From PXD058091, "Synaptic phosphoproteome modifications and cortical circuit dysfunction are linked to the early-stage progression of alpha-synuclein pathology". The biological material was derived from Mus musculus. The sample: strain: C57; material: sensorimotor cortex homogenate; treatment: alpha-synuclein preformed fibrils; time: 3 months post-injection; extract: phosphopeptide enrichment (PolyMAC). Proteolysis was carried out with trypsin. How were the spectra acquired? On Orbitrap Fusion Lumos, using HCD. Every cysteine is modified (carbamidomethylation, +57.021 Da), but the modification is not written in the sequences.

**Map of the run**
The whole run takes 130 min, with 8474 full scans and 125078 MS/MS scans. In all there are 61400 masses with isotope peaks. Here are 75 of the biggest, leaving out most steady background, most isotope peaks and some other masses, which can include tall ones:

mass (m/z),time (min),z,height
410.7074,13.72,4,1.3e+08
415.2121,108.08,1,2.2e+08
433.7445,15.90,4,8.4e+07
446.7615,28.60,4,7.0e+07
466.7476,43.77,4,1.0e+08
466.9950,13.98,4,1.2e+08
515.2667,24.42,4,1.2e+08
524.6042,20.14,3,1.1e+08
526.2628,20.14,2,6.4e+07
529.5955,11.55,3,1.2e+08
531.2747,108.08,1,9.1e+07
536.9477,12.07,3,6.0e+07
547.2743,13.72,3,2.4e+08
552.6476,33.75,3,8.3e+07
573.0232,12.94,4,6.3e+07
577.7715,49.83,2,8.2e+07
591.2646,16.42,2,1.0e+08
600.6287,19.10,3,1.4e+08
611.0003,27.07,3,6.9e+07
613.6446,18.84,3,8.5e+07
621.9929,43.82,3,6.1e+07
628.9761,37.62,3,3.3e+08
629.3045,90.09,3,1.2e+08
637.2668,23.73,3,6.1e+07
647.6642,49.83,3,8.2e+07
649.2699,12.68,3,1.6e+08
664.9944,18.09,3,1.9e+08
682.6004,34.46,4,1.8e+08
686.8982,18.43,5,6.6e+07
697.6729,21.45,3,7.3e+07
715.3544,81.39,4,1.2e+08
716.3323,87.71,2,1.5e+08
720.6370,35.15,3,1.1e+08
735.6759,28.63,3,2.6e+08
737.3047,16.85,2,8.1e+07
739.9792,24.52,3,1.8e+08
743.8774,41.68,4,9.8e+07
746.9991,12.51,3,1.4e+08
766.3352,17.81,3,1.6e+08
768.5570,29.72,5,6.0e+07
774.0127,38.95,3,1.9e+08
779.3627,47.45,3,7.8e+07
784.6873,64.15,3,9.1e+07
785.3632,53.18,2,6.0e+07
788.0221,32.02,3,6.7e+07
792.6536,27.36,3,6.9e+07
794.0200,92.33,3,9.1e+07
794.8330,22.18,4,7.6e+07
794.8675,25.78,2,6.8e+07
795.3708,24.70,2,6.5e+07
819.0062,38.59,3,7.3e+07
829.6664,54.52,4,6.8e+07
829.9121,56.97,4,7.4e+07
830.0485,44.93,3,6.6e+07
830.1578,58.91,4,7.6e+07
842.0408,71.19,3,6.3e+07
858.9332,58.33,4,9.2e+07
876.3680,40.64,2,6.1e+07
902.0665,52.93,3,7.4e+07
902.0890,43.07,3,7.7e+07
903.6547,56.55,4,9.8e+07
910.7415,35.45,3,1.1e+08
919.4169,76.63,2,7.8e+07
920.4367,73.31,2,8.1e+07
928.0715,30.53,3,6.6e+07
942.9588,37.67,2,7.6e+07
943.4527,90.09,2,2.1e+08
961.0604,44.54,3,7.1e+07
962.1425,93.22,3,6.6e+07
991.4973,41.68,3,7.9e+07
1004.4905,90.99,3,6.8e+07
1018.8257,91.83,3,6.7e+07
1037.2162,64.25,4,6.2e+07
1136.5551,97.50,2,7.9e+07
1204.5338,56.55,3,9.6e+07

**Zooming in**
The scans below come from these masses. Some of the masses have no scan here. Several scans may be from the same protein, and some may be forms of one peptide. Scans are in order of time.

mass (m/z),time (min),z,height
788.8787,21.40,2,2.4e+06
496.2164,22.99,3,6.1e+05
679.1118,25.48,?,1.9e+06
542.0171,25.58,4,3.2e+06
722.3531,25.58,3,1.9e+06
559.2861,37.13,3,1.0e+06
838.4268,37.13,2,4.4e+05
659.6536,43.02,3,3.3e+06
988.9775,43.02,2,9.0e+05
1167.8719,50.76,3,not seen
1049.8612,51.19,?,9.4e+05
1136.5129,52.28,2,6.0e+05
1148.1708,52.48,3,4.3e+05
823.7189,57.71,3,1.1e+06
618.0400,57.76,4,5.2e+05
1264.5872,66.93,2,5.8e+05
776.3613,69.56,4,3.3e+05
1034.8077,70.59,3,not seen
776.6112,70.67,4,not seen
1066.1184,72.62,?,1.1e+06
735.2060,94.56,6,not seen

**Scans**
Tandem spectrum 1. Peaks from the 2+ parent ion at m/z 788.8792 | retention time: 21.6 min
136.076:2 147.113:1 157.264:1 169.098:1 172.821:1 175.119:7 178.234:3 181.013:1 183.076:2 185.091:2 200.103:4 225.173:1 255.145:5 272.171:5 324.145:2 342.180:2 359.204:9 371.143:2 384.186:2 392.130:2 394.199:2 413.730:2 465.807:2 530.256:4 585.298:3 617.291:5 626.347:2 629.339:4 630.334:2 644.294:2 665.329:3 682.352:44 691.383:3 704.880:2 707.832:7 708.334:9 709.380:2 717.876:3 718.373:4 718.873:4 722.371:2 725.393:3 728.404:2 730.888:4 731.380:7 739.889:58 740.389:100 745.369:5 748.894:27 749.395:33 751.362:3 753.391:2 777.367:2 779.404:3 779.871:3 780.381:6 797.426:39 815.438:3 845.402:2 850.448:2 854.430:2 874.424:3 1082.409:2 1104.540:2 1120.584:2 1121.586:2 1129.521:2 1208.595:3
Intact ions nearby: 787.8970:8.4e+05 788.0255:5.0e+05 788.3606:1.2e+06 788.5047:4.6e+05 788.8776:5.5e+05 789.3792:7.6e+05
Candidate: AQTTARVS(ph)PPESPR (0.99)
Fragment assignments: 175.119 is y1; 272.171 is y2; 359.204 is y3; 585.298 is y5; 682.352 is y6; 200.103 is b2; 629.339 is b6; 728.404 is b7; 255.145 is y2-17; 342.180 is y3-17; 665.329 is y6-17; 850.448 is y8-98; 183.076 is b2-17; 384.186 is b4-18; 797.426 is b8-98; 1120.584 is b11-98; 644.294 is b12-18(2+); 739.889 is p-98(2+); 779.871 is p-18(2+); 185.091 is SP internal; 740.389 is p-98(2+) isotope; 1121.586 is b11-98 isotope

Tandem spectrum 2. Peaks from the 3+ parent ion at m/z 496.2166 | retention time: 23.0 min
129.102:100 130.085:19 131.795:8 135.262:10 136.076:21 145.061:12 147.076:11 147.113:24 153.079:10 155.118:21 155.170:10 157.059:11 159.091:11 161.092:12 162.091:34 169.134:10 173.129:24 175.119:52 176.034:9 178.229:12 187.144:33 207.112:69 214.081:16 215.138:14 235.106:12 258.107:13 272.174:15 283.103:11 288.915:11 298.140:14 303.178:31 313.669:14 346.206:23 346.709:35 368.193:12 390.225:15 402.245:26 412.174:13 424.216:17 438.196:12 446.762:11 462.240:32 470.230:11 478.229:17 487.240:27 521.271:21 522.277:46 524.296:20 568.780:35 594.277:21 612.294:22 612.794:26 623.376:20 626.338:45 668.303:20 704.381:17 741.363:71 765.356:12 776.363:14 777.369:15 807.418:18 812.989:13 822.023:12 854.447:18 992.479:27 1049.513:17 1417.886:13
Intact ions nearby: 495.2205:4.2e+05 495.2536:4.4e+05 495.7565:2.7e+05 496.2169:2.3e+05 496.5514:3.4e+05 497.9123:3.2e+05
Candidate: FSSGSS(ph)IDSHVQR (0.45); alternatively FSS(ph)GSSIDSHVQR (0.35); alternatively FSSGS(ph)SIDSHVQR (0.10); alternatively FS(ph)SGSSIDSHVQR (0.05)
Too few site-determining ions to place the modification firmly.
Fragment assignments under the best match: 175.119 is y1; 303.178 is y2; 402.245 is y3; 626.338 is y5; 313.669 is y5(2+); 741.363 is y6; 854.447 is y7; 235.106 is b2; 522.277 is y4-17; 462.240 is y8-98(2+); 207.112 is a2

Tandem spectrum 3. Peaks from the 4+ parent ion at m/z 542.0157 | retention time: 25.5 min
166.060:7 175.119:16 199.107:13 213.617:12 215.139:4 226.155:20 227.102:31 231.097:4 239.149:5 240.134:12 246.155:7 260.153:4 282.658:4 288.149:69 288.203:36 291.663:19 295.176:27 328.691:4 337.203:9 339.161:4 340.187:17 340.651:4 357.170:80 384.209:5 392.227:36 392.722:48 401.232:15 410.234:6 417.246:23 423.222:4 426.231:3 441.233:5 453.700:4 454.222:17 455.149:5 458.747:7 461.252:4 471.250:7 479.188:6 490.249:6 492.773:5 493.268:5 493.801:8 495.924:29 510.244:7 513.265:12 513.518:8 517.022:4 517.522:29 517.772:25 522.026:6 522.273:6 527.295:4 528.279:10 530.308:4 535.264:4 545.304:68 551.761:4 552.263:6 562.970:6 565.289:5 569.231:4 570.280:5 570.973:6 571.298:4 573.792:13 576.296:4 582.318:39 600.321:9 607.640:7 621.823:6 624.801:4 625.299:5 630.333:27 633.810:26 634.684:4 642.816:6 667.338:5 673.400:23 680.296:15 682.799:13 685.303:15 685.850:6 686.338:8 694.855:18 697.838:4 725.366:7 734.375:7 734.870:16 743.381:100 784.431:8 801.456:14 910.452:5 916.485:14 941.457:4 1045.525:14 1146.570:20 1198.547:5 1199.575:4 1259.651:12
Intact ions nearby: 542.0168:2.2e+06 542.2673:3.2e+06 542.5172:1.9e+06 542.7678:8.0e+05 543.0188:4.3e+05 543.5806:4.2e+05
Candidate: RMS(ph)PKPELTEDQKQEIR (0.99)
Fragment assignments: 175.119 is y1; 288.203 is y2; 417.246 is y3; 545.304 is y4; 673.400 is y5; 337.203 is y5(2+); 801.456 is y6; 401.232 is y6(2+); 916.485 is y7; 458.747 is y7(2+); 1045.525 is y8; 1146.570 is y9; 573.792 is y9(2+); 1259.651 is y10; 630.333 is y10(2+); 694.855 is y11(2+); 743.381 is y12(2+); 495.924 is y12(3+); 570.973 is y14(3+); 288.149 is b2; 455.149 is b3; 680.296 is b5; 340.651 is b5(2+); 453.700 is b7(2+); 510.244 is b8(2+); 682.799 is b11(2+); 527.295 is y4-18; 528.279 is y4-17; 328.691 is y5-17(2+); 784.431 is y6-17; 392.227 is y6-18(2+); 392.722 is y6-17(2+); 621.823 is y10-17(2+); 685.850 is y11-18(2+); 686.338 is y11-17(2+); 734.375 is y12-18(2+); 734.870 is y12-17(2+); 357.170 is b3-98; 454.222 is b4-98; 582.318 is b5-98; 291.663 is b5-98(2+); 340.187 is b6-98(2+); 461.252 is b8-98(2+); 551.761 is b9-18(2+); 576.296 is b10-98(2+); 633.810 is b11-98(2+); 697.838 is b12-98(2+); 260.153 is a2; 517.522 is p-98(4+); 199.107 is PE-28 internal; 215.139 is LT internal; 226.155 is PK internal; 227.102 is PE internal; 231.097 is TE internal; 441.233 is PELT internal; 570.280 is PELTE internal; 685.303 is PELTED internal; 517.772 is p-98(4+) isotope

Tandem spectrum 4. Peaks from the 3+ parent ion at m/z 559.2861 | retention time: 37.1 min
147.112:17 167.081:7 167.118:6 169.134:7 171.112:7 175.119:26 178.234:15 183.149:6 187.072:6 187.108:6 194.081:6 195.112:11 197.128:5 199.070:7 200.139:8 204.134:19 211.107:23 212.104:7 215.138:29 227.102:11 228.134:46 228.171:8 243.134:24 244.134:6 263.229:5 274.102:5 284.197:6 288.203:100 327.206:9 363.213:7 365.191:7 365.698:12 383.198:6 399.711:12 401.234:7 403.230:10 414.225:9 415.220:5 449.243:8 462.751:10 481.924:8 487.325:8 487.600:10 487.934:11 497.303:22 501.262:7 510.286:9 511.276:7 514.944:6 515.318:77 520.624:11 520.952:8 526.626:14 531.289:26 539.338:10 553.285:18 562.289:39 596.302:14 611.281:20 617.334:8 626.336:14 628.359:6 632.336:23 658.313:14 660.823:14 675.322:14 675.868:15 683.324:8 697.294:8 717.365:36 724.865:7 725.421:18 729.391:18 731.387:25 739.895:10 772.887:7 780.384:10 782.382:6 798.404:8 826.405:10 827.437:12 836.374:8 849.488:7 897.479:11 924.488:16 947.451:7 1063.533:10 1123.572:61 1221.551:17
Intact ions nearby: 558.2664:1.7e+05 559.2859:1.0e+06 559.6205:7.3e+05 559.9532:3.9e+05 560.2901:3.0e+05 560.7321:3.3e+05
Candidate: VQVKPEVS(ph)PTQDIR (0.99)
Fragment assignments: 175.119 is y1; 288.203 is y2; 403.230 is y3; 531.289 is y4; 632.336 is y5; 729.391 is y6; 1221.551 is y10; 611.281 is y10(2+); 675.322 is y11(2+); 724.865 is y12(2+); 228.134 is b2; 327.206 is b3; 947.451 is b8; 798.404 is y7-98; 399.711 is y7-98(2+); 897.479 is y8-98; 449.243 is y8-98(2+); 1123.572 is y10-98; 562.289 is y10-98(2+); 626.336 is y11-98(2+); 675.868 is y12-98(2+); 739.895 is y13-98(2+); 780.384 is y13-17(2+); 211.107 is b2-17; 849.488 is b8-98; 200.139 is a2; 526.626 is p-98(3+); 553.285 is p-18(3+); 227.102 is PE internal; 228.171 is VK internal

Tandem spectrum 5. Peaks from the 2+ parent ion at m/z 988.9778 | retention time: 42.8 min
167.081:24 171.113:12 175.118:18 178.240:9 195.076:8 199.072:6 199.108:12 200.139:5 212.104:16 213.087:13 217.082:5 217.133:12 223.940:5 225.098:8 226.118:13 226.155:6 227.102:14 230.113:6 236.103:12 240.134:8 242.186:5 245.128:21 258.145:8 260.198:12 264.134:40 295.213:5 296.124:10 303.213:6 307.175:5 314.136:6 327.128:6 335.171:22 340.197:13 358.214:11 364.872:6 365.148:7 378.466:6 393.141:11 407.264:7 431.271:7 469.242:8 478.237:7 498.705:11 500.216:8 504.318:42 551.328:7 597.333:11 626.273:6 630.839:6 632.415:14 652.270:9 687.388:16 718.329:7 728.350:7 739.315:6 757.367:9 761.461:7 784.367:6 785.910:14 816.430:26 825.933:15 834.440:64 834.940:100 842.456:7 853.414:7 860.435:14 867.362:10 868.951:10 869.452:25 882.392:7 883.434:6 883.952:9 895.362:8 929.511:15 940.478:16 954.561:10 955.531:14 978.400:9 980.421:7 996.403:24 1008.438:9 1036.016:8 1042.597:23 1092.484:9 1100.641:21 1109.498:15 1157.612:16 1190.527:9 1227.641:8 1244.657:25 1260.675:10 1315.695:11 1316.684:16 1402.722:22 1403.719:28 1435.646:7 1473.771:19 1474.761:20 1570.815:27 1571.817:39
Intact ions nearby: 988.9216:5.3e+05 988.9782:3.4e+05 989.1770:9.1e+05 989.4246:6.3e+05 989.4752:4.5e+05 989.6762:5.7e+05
Candidate: AAS(ph)PPASASDLIEQQQKR (0.99)
Fragment assignments: 175.118 is y1; 303.213 is y2; 431.271 is y3; 687.388 is y5; 816.430 is y6; 929.511 is y7; 1042.597 is y8; 1244.657 is y10; 1315.695 is y11; 1402.722 is y12; 1473.771 is y13; 1570.815 is y14; 785.910 is y14(2+); 834.440 is y15(2+); 1227.641 is y10-17; 868.951 is y16-98(2+); 212.104 is b3-98; 230.113 is ASA internal; 834.940 is y15(2+) isotope; 1403.719 is y12 isotope; 1571.817 is y14 isotope

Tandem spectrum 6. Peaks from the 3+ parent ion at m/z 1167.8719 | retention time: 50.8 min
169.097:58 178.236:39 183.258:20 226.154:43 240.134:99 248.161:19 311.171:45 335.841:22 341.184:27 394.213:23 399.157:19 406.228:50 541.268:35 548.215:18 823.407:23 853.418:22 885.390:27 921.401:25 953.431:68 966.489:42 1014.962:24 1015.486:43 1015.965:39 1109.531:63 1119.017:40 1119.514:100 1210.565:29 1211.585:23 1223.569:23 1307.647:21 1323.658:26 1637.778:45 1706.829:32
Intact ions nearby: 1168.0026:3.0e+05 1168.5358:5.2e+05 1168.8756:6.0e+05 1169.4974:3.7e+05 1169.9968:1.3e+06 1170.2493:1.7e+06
Candidate: TAPAAAETTNESETVPKS(ph)PTDLTGVCSSNVSATK (0.80); alternatively TAPAAAETTNESETVPKSPT(ph)DLTGVCSSNVSATK (0.05); alternatively other (0.15)
Too few site-determining ions to place the modification firmly.
Fragment assignments under the best match: 248.161 is y2; 406.228 is y4; 953.431 is y9; 1109.531 is y11; 1210.565 is y12; 1323.658 is y13; 1014.962 is y19(2+); 341.184 is b4; 853.418 is y17-98(2+); 394.213 is b5-18; 240.134 is APA internal; 311.171 is APAA internal

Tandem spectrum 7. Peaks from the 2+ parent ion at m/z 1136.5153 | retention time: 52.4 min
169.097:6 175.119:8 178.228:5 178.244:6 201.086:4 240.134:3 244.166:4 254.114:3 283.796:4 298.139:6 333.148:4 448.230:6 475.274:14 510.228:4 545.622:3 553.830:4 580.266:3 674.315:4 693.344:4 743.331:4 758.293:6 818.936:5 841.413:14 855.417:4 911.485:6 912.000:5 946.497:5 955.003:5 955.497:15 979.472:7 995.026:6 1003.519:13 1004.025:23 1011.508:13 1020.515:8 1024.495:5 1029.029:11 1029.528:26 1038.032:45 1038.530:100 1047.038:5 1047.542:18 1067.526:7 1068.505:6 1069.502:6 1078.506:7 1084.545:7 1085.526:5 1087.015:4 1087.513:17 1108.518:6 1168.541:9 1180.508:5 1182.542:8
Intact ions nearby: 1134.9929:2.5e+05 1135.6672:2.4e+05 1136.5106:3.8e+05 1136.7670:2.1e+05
Candidate: unidentified

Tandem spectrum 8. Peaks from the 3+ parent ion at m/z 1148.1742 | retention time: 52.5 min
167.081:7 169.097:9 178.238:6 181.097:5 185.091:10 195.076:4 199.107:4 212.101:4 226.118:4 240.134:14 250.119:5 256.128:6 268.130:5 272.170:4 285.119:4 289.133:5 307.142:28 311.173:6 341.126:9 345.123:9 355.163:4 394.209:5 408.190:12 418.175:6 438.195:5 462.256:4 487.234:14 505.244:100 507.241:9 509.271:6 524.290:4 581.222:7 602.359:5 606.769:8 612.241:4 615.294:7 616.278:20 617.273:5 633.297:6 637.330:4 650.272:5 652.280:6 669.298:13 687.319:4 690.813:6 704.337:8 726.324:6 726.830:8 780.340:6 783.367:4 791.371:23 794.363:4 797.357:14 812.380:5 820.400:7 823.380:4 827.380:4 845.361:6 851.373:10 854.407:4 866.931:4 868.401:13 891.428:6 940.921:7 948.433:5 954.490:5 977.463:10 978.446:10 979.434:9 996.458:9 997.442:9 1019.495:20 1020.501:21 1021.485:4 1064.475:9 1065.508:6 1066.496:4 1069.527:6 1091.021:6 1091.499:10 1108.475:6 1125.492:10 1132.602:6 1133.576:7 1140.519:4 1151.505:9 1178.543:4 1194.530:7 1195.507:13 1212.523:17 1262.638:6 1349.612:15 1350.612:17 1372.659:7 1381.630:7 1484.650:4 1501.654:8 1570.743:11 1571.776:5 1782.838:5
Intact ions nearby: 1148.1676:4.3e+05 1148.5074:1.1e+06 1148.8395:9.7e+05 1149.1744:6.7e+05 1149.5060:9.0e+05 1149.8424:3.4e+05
Candidate: CPSPNLQAQESPAAATTTTS(ph)PTSSWSAQPTCK (0.60); alternatively CPSPNLQAQESPAAATTT(ph)TSPTSSWSAQPTCK (0.10); alternatively CPSPNLQAQESPAAATTTT(ph)SPTSSWSAQPTCK (0.10); alternatively CPSPNLQAQESPAAATT(ph)TTSPTSSWSAQPTCK (0.10)
Too few site-determining ions to place the modification firmly.
Fragment assignments under the best match: 307.142 is y2; 408.190 is y3; 505.244 is y4; 633.297 is y5; 704.337 is y6; 791.371 is y7; 977.463 is y8; 1064.475 is y9; 1151.505 is y10; 1349.612 is y12; 345.123 is b3; 669.298 is b6; 797.357 is b7; 868.401 is b8; 996.458 is b9; 1125.492 is b10; 1212.523 is b11; 289.133 is y2-18; 487.234 is y4-18; 615.294 is y5-18; 616.278 is y5-17; 687.319 is y6-17; 652.280 is b6-17; 780.340 is b7-17; 851.373 is b8-17; 978.446 is b9-18; 979.434 is b9-17; 1108.475 is b10-17; 1194.530 is b11-18; 1195.507 is b11-17; 167.081 is PS-18 internal; 169.097 is PA internal; 181.097 is PT-18 internal; 185.091 is PS internal; 199.107 is PT internal; 212.101 is PN internal; 226.118 is QP internal; 240.134 is PAA internal; 256.128 is SPA internal; 311.173 is PAAA internal; 509.271 is PSPNL internal; 637.330 is PSPNLQ internal; 1350.612 is y12 isotope

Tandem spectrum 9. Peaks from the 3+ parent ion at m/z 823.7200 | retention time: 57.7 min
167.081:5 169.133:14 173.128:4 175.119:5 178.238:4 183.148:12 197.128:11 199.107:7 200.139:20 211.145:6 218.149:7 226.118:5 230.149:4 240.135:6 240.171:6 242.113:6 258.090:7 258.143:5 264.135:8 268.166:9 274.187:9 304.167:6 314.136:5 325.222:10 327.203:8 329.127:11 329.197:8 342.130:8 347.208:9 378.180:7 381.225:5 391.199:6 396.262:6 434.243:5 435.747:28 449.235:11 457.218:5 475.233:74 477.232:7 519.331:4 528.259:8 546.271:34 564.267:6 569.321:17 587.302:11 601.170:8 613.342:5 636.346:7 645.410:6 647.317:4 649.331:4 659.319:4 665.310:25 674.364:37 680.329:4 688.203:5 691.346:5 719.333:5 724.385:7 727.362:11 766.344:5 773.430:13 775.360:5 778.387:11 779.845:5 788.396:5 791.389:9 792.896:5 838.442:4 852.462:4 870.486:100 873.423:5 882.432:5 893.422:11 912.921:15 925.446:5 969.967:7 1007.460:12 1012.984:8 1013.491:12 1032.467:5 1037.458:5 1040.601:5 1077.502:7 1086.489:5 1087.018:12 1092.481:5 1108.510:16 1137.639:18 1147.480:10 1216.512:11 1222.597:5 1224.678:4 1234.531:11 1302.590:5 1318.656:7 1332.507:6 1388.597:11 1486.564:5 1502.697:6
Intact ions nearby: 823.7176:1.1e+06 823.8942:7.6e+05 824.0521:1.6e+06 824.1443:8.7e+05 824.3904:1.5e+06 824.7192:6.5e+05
Candidate: AKFSIGS(ph)DEDDSPGLPVKAPCAK (0.85); alternatively AKFS(ph)IGSDEDDSPGLPVKAPCAK (0.10)
Too few site-determining ions to place the modification firmly.
Fragment assignments under the best match: 218.149 is y2; 378.180 is y3; 475.233 is y4; 546.271 is y5; 674.364 is y6; 773.430 is y7; 870.486 is y8; 435.747 is y8(2+); 1040.601 is y10; 1137.639 is y11; 569.321 is y11(2+); 1224.678 is y12; 200.139 is b2; 347.208 is b3; 434.243 is b4; 1332.507 is b12; 1486.564 is b14; 912.921 is y18-98(2+); 1012.984 is y20-98(2+); 329.197 is b3-18; 788.396 is b8-98; 1032.467 is b10-98; 1147.480 is b11-98; 1234.531 is b12-98; 1388.597 is b14-98; 1077.502 is b21-98(2+); 169.133 is PV-28 internal; 183.148 is LP-28 internal; 197.128 is PV internal; 211.145 is LP internal; 240.135 is SIG-18 internal; 242.113 is SPG internal; 258.090 is PC internal; 258.143 is SIG internal; 268.166 is PGL internal; 325.222 is PVK internal; 329.127 is APC internal; 396.262 is PVKA internal; 1013.491 is y20-98(2+) isotope

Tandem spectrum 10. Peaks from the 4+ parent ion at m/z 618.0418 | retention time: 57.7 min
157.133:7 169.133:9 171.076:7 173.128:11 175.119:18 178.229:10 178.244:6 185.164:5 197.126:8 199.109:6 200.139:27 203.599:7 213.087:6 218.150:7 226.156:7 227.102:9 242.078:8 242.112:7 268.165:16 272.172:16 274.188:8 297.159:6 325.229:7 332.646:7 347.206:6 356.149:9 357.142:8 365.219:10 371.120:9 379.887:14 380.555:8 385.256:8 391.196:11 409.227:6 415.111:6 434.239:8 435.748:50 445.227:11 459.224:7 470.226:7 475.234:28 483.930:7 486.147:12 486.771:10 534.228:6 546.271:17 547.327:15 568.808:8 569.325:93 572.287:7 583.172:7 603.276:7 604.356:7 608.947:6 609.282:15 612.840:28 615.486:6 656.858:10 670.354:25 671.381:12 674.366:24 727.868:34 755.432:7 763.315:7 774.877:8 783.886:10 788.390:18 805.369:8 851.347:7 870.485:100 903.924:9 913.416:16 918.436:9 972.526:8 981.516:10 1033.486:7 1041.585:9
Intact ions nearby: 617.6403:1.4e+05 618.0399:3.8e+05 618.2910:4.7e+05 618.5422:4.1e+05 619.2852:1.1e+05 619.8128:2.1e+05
The same neutral mass as scan 9, at another charge and at about the same time. Recurring here: that scan's b4, y2, y4, y5, y6, y8, y8(2+) and y11(2+).
Candidate: AKFSIGS(ph)DEDDSPGLPVKAPCAK (0.98)
Fragment assignments: 218.150 is y2; 475.234 is y4; 546.271 is y5; 674.366 is y6; 870.485 is y8; 435.748 is y8(2+); 569.325 is y11(2+); 379.887 is y11(3+); 612.840 is y12(2+); 670.354 is y13(2+); 727.868 is y14(2+); 200.139 is b2; 347.206 is b3; 434.239 is b4; 547.327 is b5; 783.886 is y15-17(2+); 788.390 is b8-98; 459.224 is b9-98(2+); 242.112 is SPG internal; 268.165 is PGL internal; 357.142 is DSPG internal; 365.219 is PGLP internal

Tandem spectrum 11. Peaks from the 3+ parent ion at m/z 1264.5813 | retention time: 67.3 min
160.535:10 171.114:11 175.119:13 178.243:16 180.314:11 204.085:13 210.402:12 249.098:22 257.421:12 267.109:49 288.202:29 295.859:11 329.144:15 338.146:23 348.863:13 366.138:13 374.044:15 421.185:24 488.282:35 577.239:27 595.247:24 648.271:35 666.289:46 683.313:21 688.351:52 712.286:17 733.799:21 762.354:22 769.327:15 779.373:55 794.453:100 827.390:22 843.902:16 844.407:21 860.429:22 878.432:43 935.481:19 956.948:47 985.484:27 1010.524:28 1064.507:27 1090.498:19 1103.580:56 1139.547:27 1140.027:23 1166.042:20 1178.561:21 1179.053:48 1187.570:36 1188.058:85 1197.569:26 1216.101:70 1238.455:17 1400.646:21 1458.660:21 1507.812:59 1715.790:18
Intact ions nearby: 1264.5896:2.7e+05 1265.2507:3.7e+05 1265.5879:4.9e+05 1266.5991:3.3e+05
Candidate: EHAQEAIVWQQPPPTS(ph)PEPLEDEDRQTDAELR (0.80); alternatively EHAQEAIVWQQPPPT(ph)SPEPLEDEDRQTDAELR (0.10)
Too few site-determining ions to place the modification firmly.
Fragment assignments under the best match: 175.119 is y1; 288.202 is y2; 488.282 is y4; 843.902 is y14(2+); 956.948 is y16(2+); 267.109 is b2; 338.146 is b3; 595.247 is b5; 666.289 is b6; 779.373 is b7; 878.432 is b8; 1064.507 is b9; 1458.660 is y12-18; 1090.498 is y19-98(2+); 1187.570 is y21-98(2+); 249.098 is b2-18; 577.239 is b5-18; 648.271 is b6-18; 860.429 is b8-18; 1400.646 is b12-17; 329.144 is AQE internal; 844.407 is y14(2+) isotope

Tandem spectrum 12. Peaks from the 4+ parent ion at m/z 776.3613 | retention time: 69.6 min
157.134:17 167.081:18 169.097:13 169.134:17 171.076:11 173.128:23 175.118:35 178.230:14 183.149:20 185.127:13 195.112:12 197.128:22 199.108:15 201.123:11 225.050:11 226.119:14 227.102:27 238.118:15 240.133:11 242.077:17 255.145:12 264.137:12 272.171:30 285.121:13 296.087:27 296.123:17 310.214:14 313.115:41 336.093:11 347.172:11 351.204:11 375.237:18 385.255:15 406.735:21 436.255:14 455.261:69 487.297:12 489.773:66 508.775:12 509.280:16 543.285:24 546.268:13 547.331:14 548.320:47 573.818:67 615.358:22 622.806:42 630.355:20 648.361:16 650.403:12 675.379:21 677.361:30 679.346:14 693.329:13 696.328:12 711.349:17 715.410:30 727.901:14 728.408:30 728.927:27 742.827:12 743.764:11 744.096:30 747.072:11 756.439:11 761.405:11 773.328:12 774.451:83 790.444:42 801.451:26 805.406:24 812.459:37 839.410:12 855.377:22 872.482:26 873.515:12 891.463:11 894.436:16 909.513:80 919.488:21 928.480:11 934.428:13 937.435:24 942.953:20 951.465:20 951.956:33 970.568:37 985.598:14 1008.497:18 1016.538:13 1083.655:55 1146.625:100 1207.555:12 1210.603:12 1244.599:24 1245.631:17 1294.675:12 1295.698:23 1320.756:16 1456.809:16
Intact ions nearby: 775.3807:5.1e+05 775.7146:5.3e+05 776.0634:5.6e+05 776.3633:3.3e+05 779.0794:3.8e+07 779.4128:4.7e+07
Candidate: ALQSHSSPECKEEPEPLS(ph)PELEYIPR (0.99)
Fragment assignments: 175.118 is y1; 272.171 is y2; 385.255 is y3; 548.320 is y4; 677.361 is y5; 790.444 is y6; 919.488 is y7; 1016.538 is y8; 508.775 is y8(2+); 185.127 is b2; 711.349 is b7; 937.435 is b9; 855.377 is b15(2+); 255.145 is y2-17; 543.285 is y9-98(2+); 1295.698 is y11-98; 761.405 is y13-98(2+); 693.329 is b7-18; 347.172 is b7-18(2+); 1207.555 is b11-18; 157.134 is a2

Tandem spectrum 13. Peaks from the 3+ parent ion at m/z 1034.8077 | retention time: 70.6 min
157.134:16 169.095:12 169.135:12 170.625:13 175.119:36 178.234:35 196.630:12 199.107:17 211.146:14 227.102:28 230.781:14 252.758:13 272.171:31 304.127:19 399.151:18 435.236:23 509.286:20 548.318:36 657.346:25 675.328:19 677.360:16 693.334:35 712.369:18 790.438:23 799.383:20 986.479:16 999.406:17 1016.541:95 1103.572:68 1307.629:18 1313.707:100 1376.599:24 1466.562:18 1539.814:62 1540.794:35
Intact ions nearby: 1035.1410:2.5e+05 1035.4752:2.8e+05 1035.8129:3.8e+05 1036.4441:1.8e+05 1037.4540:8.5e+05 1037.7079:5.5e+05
The same neutral mass as scan 12, at another charge. A modification may sit on another residue here, which would move the fragments between the two sites. Shared peaks include scan 12's y1, y2, y4, y5, y6 and y8.
Candidate: ALQSHSS(ph)PECKEEPEPLSPELEYIPR (0.55); alternatively ALQSHS(ph)SPECKEEPEPLSPELEYIPR (0.15); alternatively ALQS(ph)HSSPECKEEPEPLSPELEYIPR (0.15)
Too few site-determining ions to place the modification firmly.
Fragment assignments under the best match: 175.119 is y1; 272.171 is y2; 548.318 is y4; 677.360 is y5; 790.438 is y6; 1016.541 is y8; 1103.572 is y9; 1313.707 is y11; 1539.814 is y13; 693.334 is b7-98; 157.134 is a2; 199.107 is PE-28 internal; 227.102 is PE internal

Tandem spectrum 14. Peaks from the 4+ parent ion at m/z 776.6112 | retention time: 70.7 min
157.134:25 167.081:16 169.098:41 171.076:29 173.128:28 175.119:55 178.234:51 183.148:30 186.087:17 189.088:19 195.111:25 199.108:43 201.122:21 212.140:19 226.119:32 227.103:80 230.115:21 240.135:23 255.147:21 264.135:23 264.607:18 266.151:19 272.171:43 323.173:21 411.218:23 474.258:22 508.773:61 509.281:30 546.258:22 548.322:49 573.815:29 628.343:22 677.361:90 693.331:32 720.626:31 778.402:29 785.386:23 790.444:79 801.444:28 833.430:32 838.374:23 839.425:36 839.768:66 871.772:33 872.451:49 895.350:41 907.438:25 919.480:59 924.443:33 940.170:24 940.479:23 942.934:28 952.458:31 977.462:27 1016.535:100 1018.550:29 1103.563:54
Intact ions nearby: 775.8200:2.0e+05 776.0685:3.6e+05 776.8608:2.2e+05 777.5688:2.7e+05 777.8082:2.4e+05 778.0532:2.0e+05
Candidate: ALQSHSS(ph)PECKEEPEPLSPELEYIPR picked at isotope +1 (0.60); alternatively ALQSHS(ph)SPECKEEPEPLSPELEYIPR picked at isotope +1 (0.15); alternatively ALQS(ph)HSSPECKEEPEPLSPELEYIPR picked at isotope +1 (0.15)
Too few site-determining ions to place the modification firmly.
Fragment assignments under the best match: 175.119 is y1; 272.171 is y2; 548.322 is y4; 677.361 is y5; 790.444 is y6; 919.480 is y7; 1016.535 is y8; 508.773 is y8(2+); 1103.563 is y9; 895.350 is b15(2+); 255.147 is y2-17; 266.151 is y4-17(2+); 693.331 is b7-98; 157.134 is a2

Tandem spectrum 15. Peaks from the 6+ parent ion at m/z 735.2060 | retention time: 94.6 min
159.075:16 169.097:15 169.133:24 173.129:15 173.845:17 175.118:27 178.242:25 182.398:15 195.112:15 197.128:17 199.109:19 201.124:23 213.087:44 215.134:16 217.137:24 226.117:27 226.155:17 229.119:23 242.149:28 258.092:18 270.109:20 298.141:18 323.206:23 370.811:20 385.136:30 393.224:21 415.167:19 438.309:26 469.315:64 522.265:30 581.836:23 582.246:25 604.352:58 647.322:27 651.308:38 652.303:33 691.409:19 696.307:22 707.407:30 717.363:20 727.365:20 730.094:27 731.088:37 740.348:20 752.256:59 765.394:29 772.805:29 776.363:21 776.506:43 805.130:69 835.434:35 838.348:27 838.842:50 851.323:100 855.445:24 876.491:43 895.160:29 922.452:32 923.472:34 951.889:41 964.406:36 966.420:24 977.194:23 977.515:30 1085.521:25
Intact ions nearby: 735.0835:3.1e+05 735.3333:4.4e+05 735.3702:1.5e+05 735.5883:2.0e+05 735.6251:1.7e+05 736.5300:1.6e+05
Candidate: unknown

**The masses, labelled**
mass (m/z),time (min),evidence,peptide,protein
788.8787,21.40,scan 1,AQTTARVS(ph)PPESPR,Rims1
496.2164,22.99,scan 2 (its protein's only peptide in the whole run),FSSGSS(ph)IDSHVQR (site uncertain),Sgsm2 (rests on one peptide)
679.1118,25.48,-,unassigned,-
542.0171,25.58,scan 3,RMS(ph)PKPELTEDQKQEIR,Cetn2
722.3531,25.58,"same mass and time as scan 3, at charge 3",RMS(ph)PKPELTEDQKQEIR,Cetn2
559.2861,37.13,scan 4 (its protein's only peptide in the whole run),VQVKPEVS(ph)PTQDIR,Rbck1 (rests on one peptide)
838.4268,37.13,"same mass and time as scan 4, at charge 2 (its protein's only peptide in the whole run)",VQVKPEVS(ph)PTQDIR,Rbck1 (rests on one peptide)
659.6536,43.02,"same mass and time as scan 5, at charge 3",AAS(ph)PPASASDLIEQQQKR,Strip1
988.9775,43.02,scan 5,AAS(ph)PPASASDLIEQQQKR,Strip1
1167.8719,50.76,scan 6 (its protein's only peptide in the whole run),TAPAAAETTNESETVPKS(ph)PTDLTGVCSSNVSATK (site uncertain),Ccp110 (rests on one peptide)
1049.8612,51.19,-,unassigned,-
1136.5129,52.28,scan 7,unassigned,-
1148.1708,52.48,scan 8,CPSPNLQAQESPAAATTTTS(ph)PTSSWSAQPTCK (site uncertain),Inpp5j
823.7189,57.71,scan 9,AKFSIGS(ph)DEDDSPGLPVKAPCAK (site uncertain),Slc4a3
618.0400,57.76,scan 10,AKFSIGS(ph)DEDDSPGLPVKAPCAK,Slc4a3
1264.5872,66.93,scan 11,EHAQEAIVWQQPPPTS(ph)PEPLEDEDRQTDAELR (site uncertain),Ppp1r16a
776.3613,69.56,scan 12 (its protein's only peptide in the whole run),ALQSHSSPECKEEPEPLS(ph)PELEYIPR,Pnkd (rests on one peptide)
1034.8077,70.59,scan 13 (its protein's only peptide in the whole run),ALQSHSS(ph)PECKEEPEPLSPELEYIPR (site uncertain),Pnkd (rests on one peptide)
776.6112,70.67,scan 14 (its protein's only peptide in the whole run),ALQSHSS(ph)PECKEEPEPLSPELEYIPR picked at isotope +1 (site uncertain),Pnkd (rests on one peptide)
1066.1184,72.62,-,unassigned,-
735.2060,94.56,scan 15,unassigned,-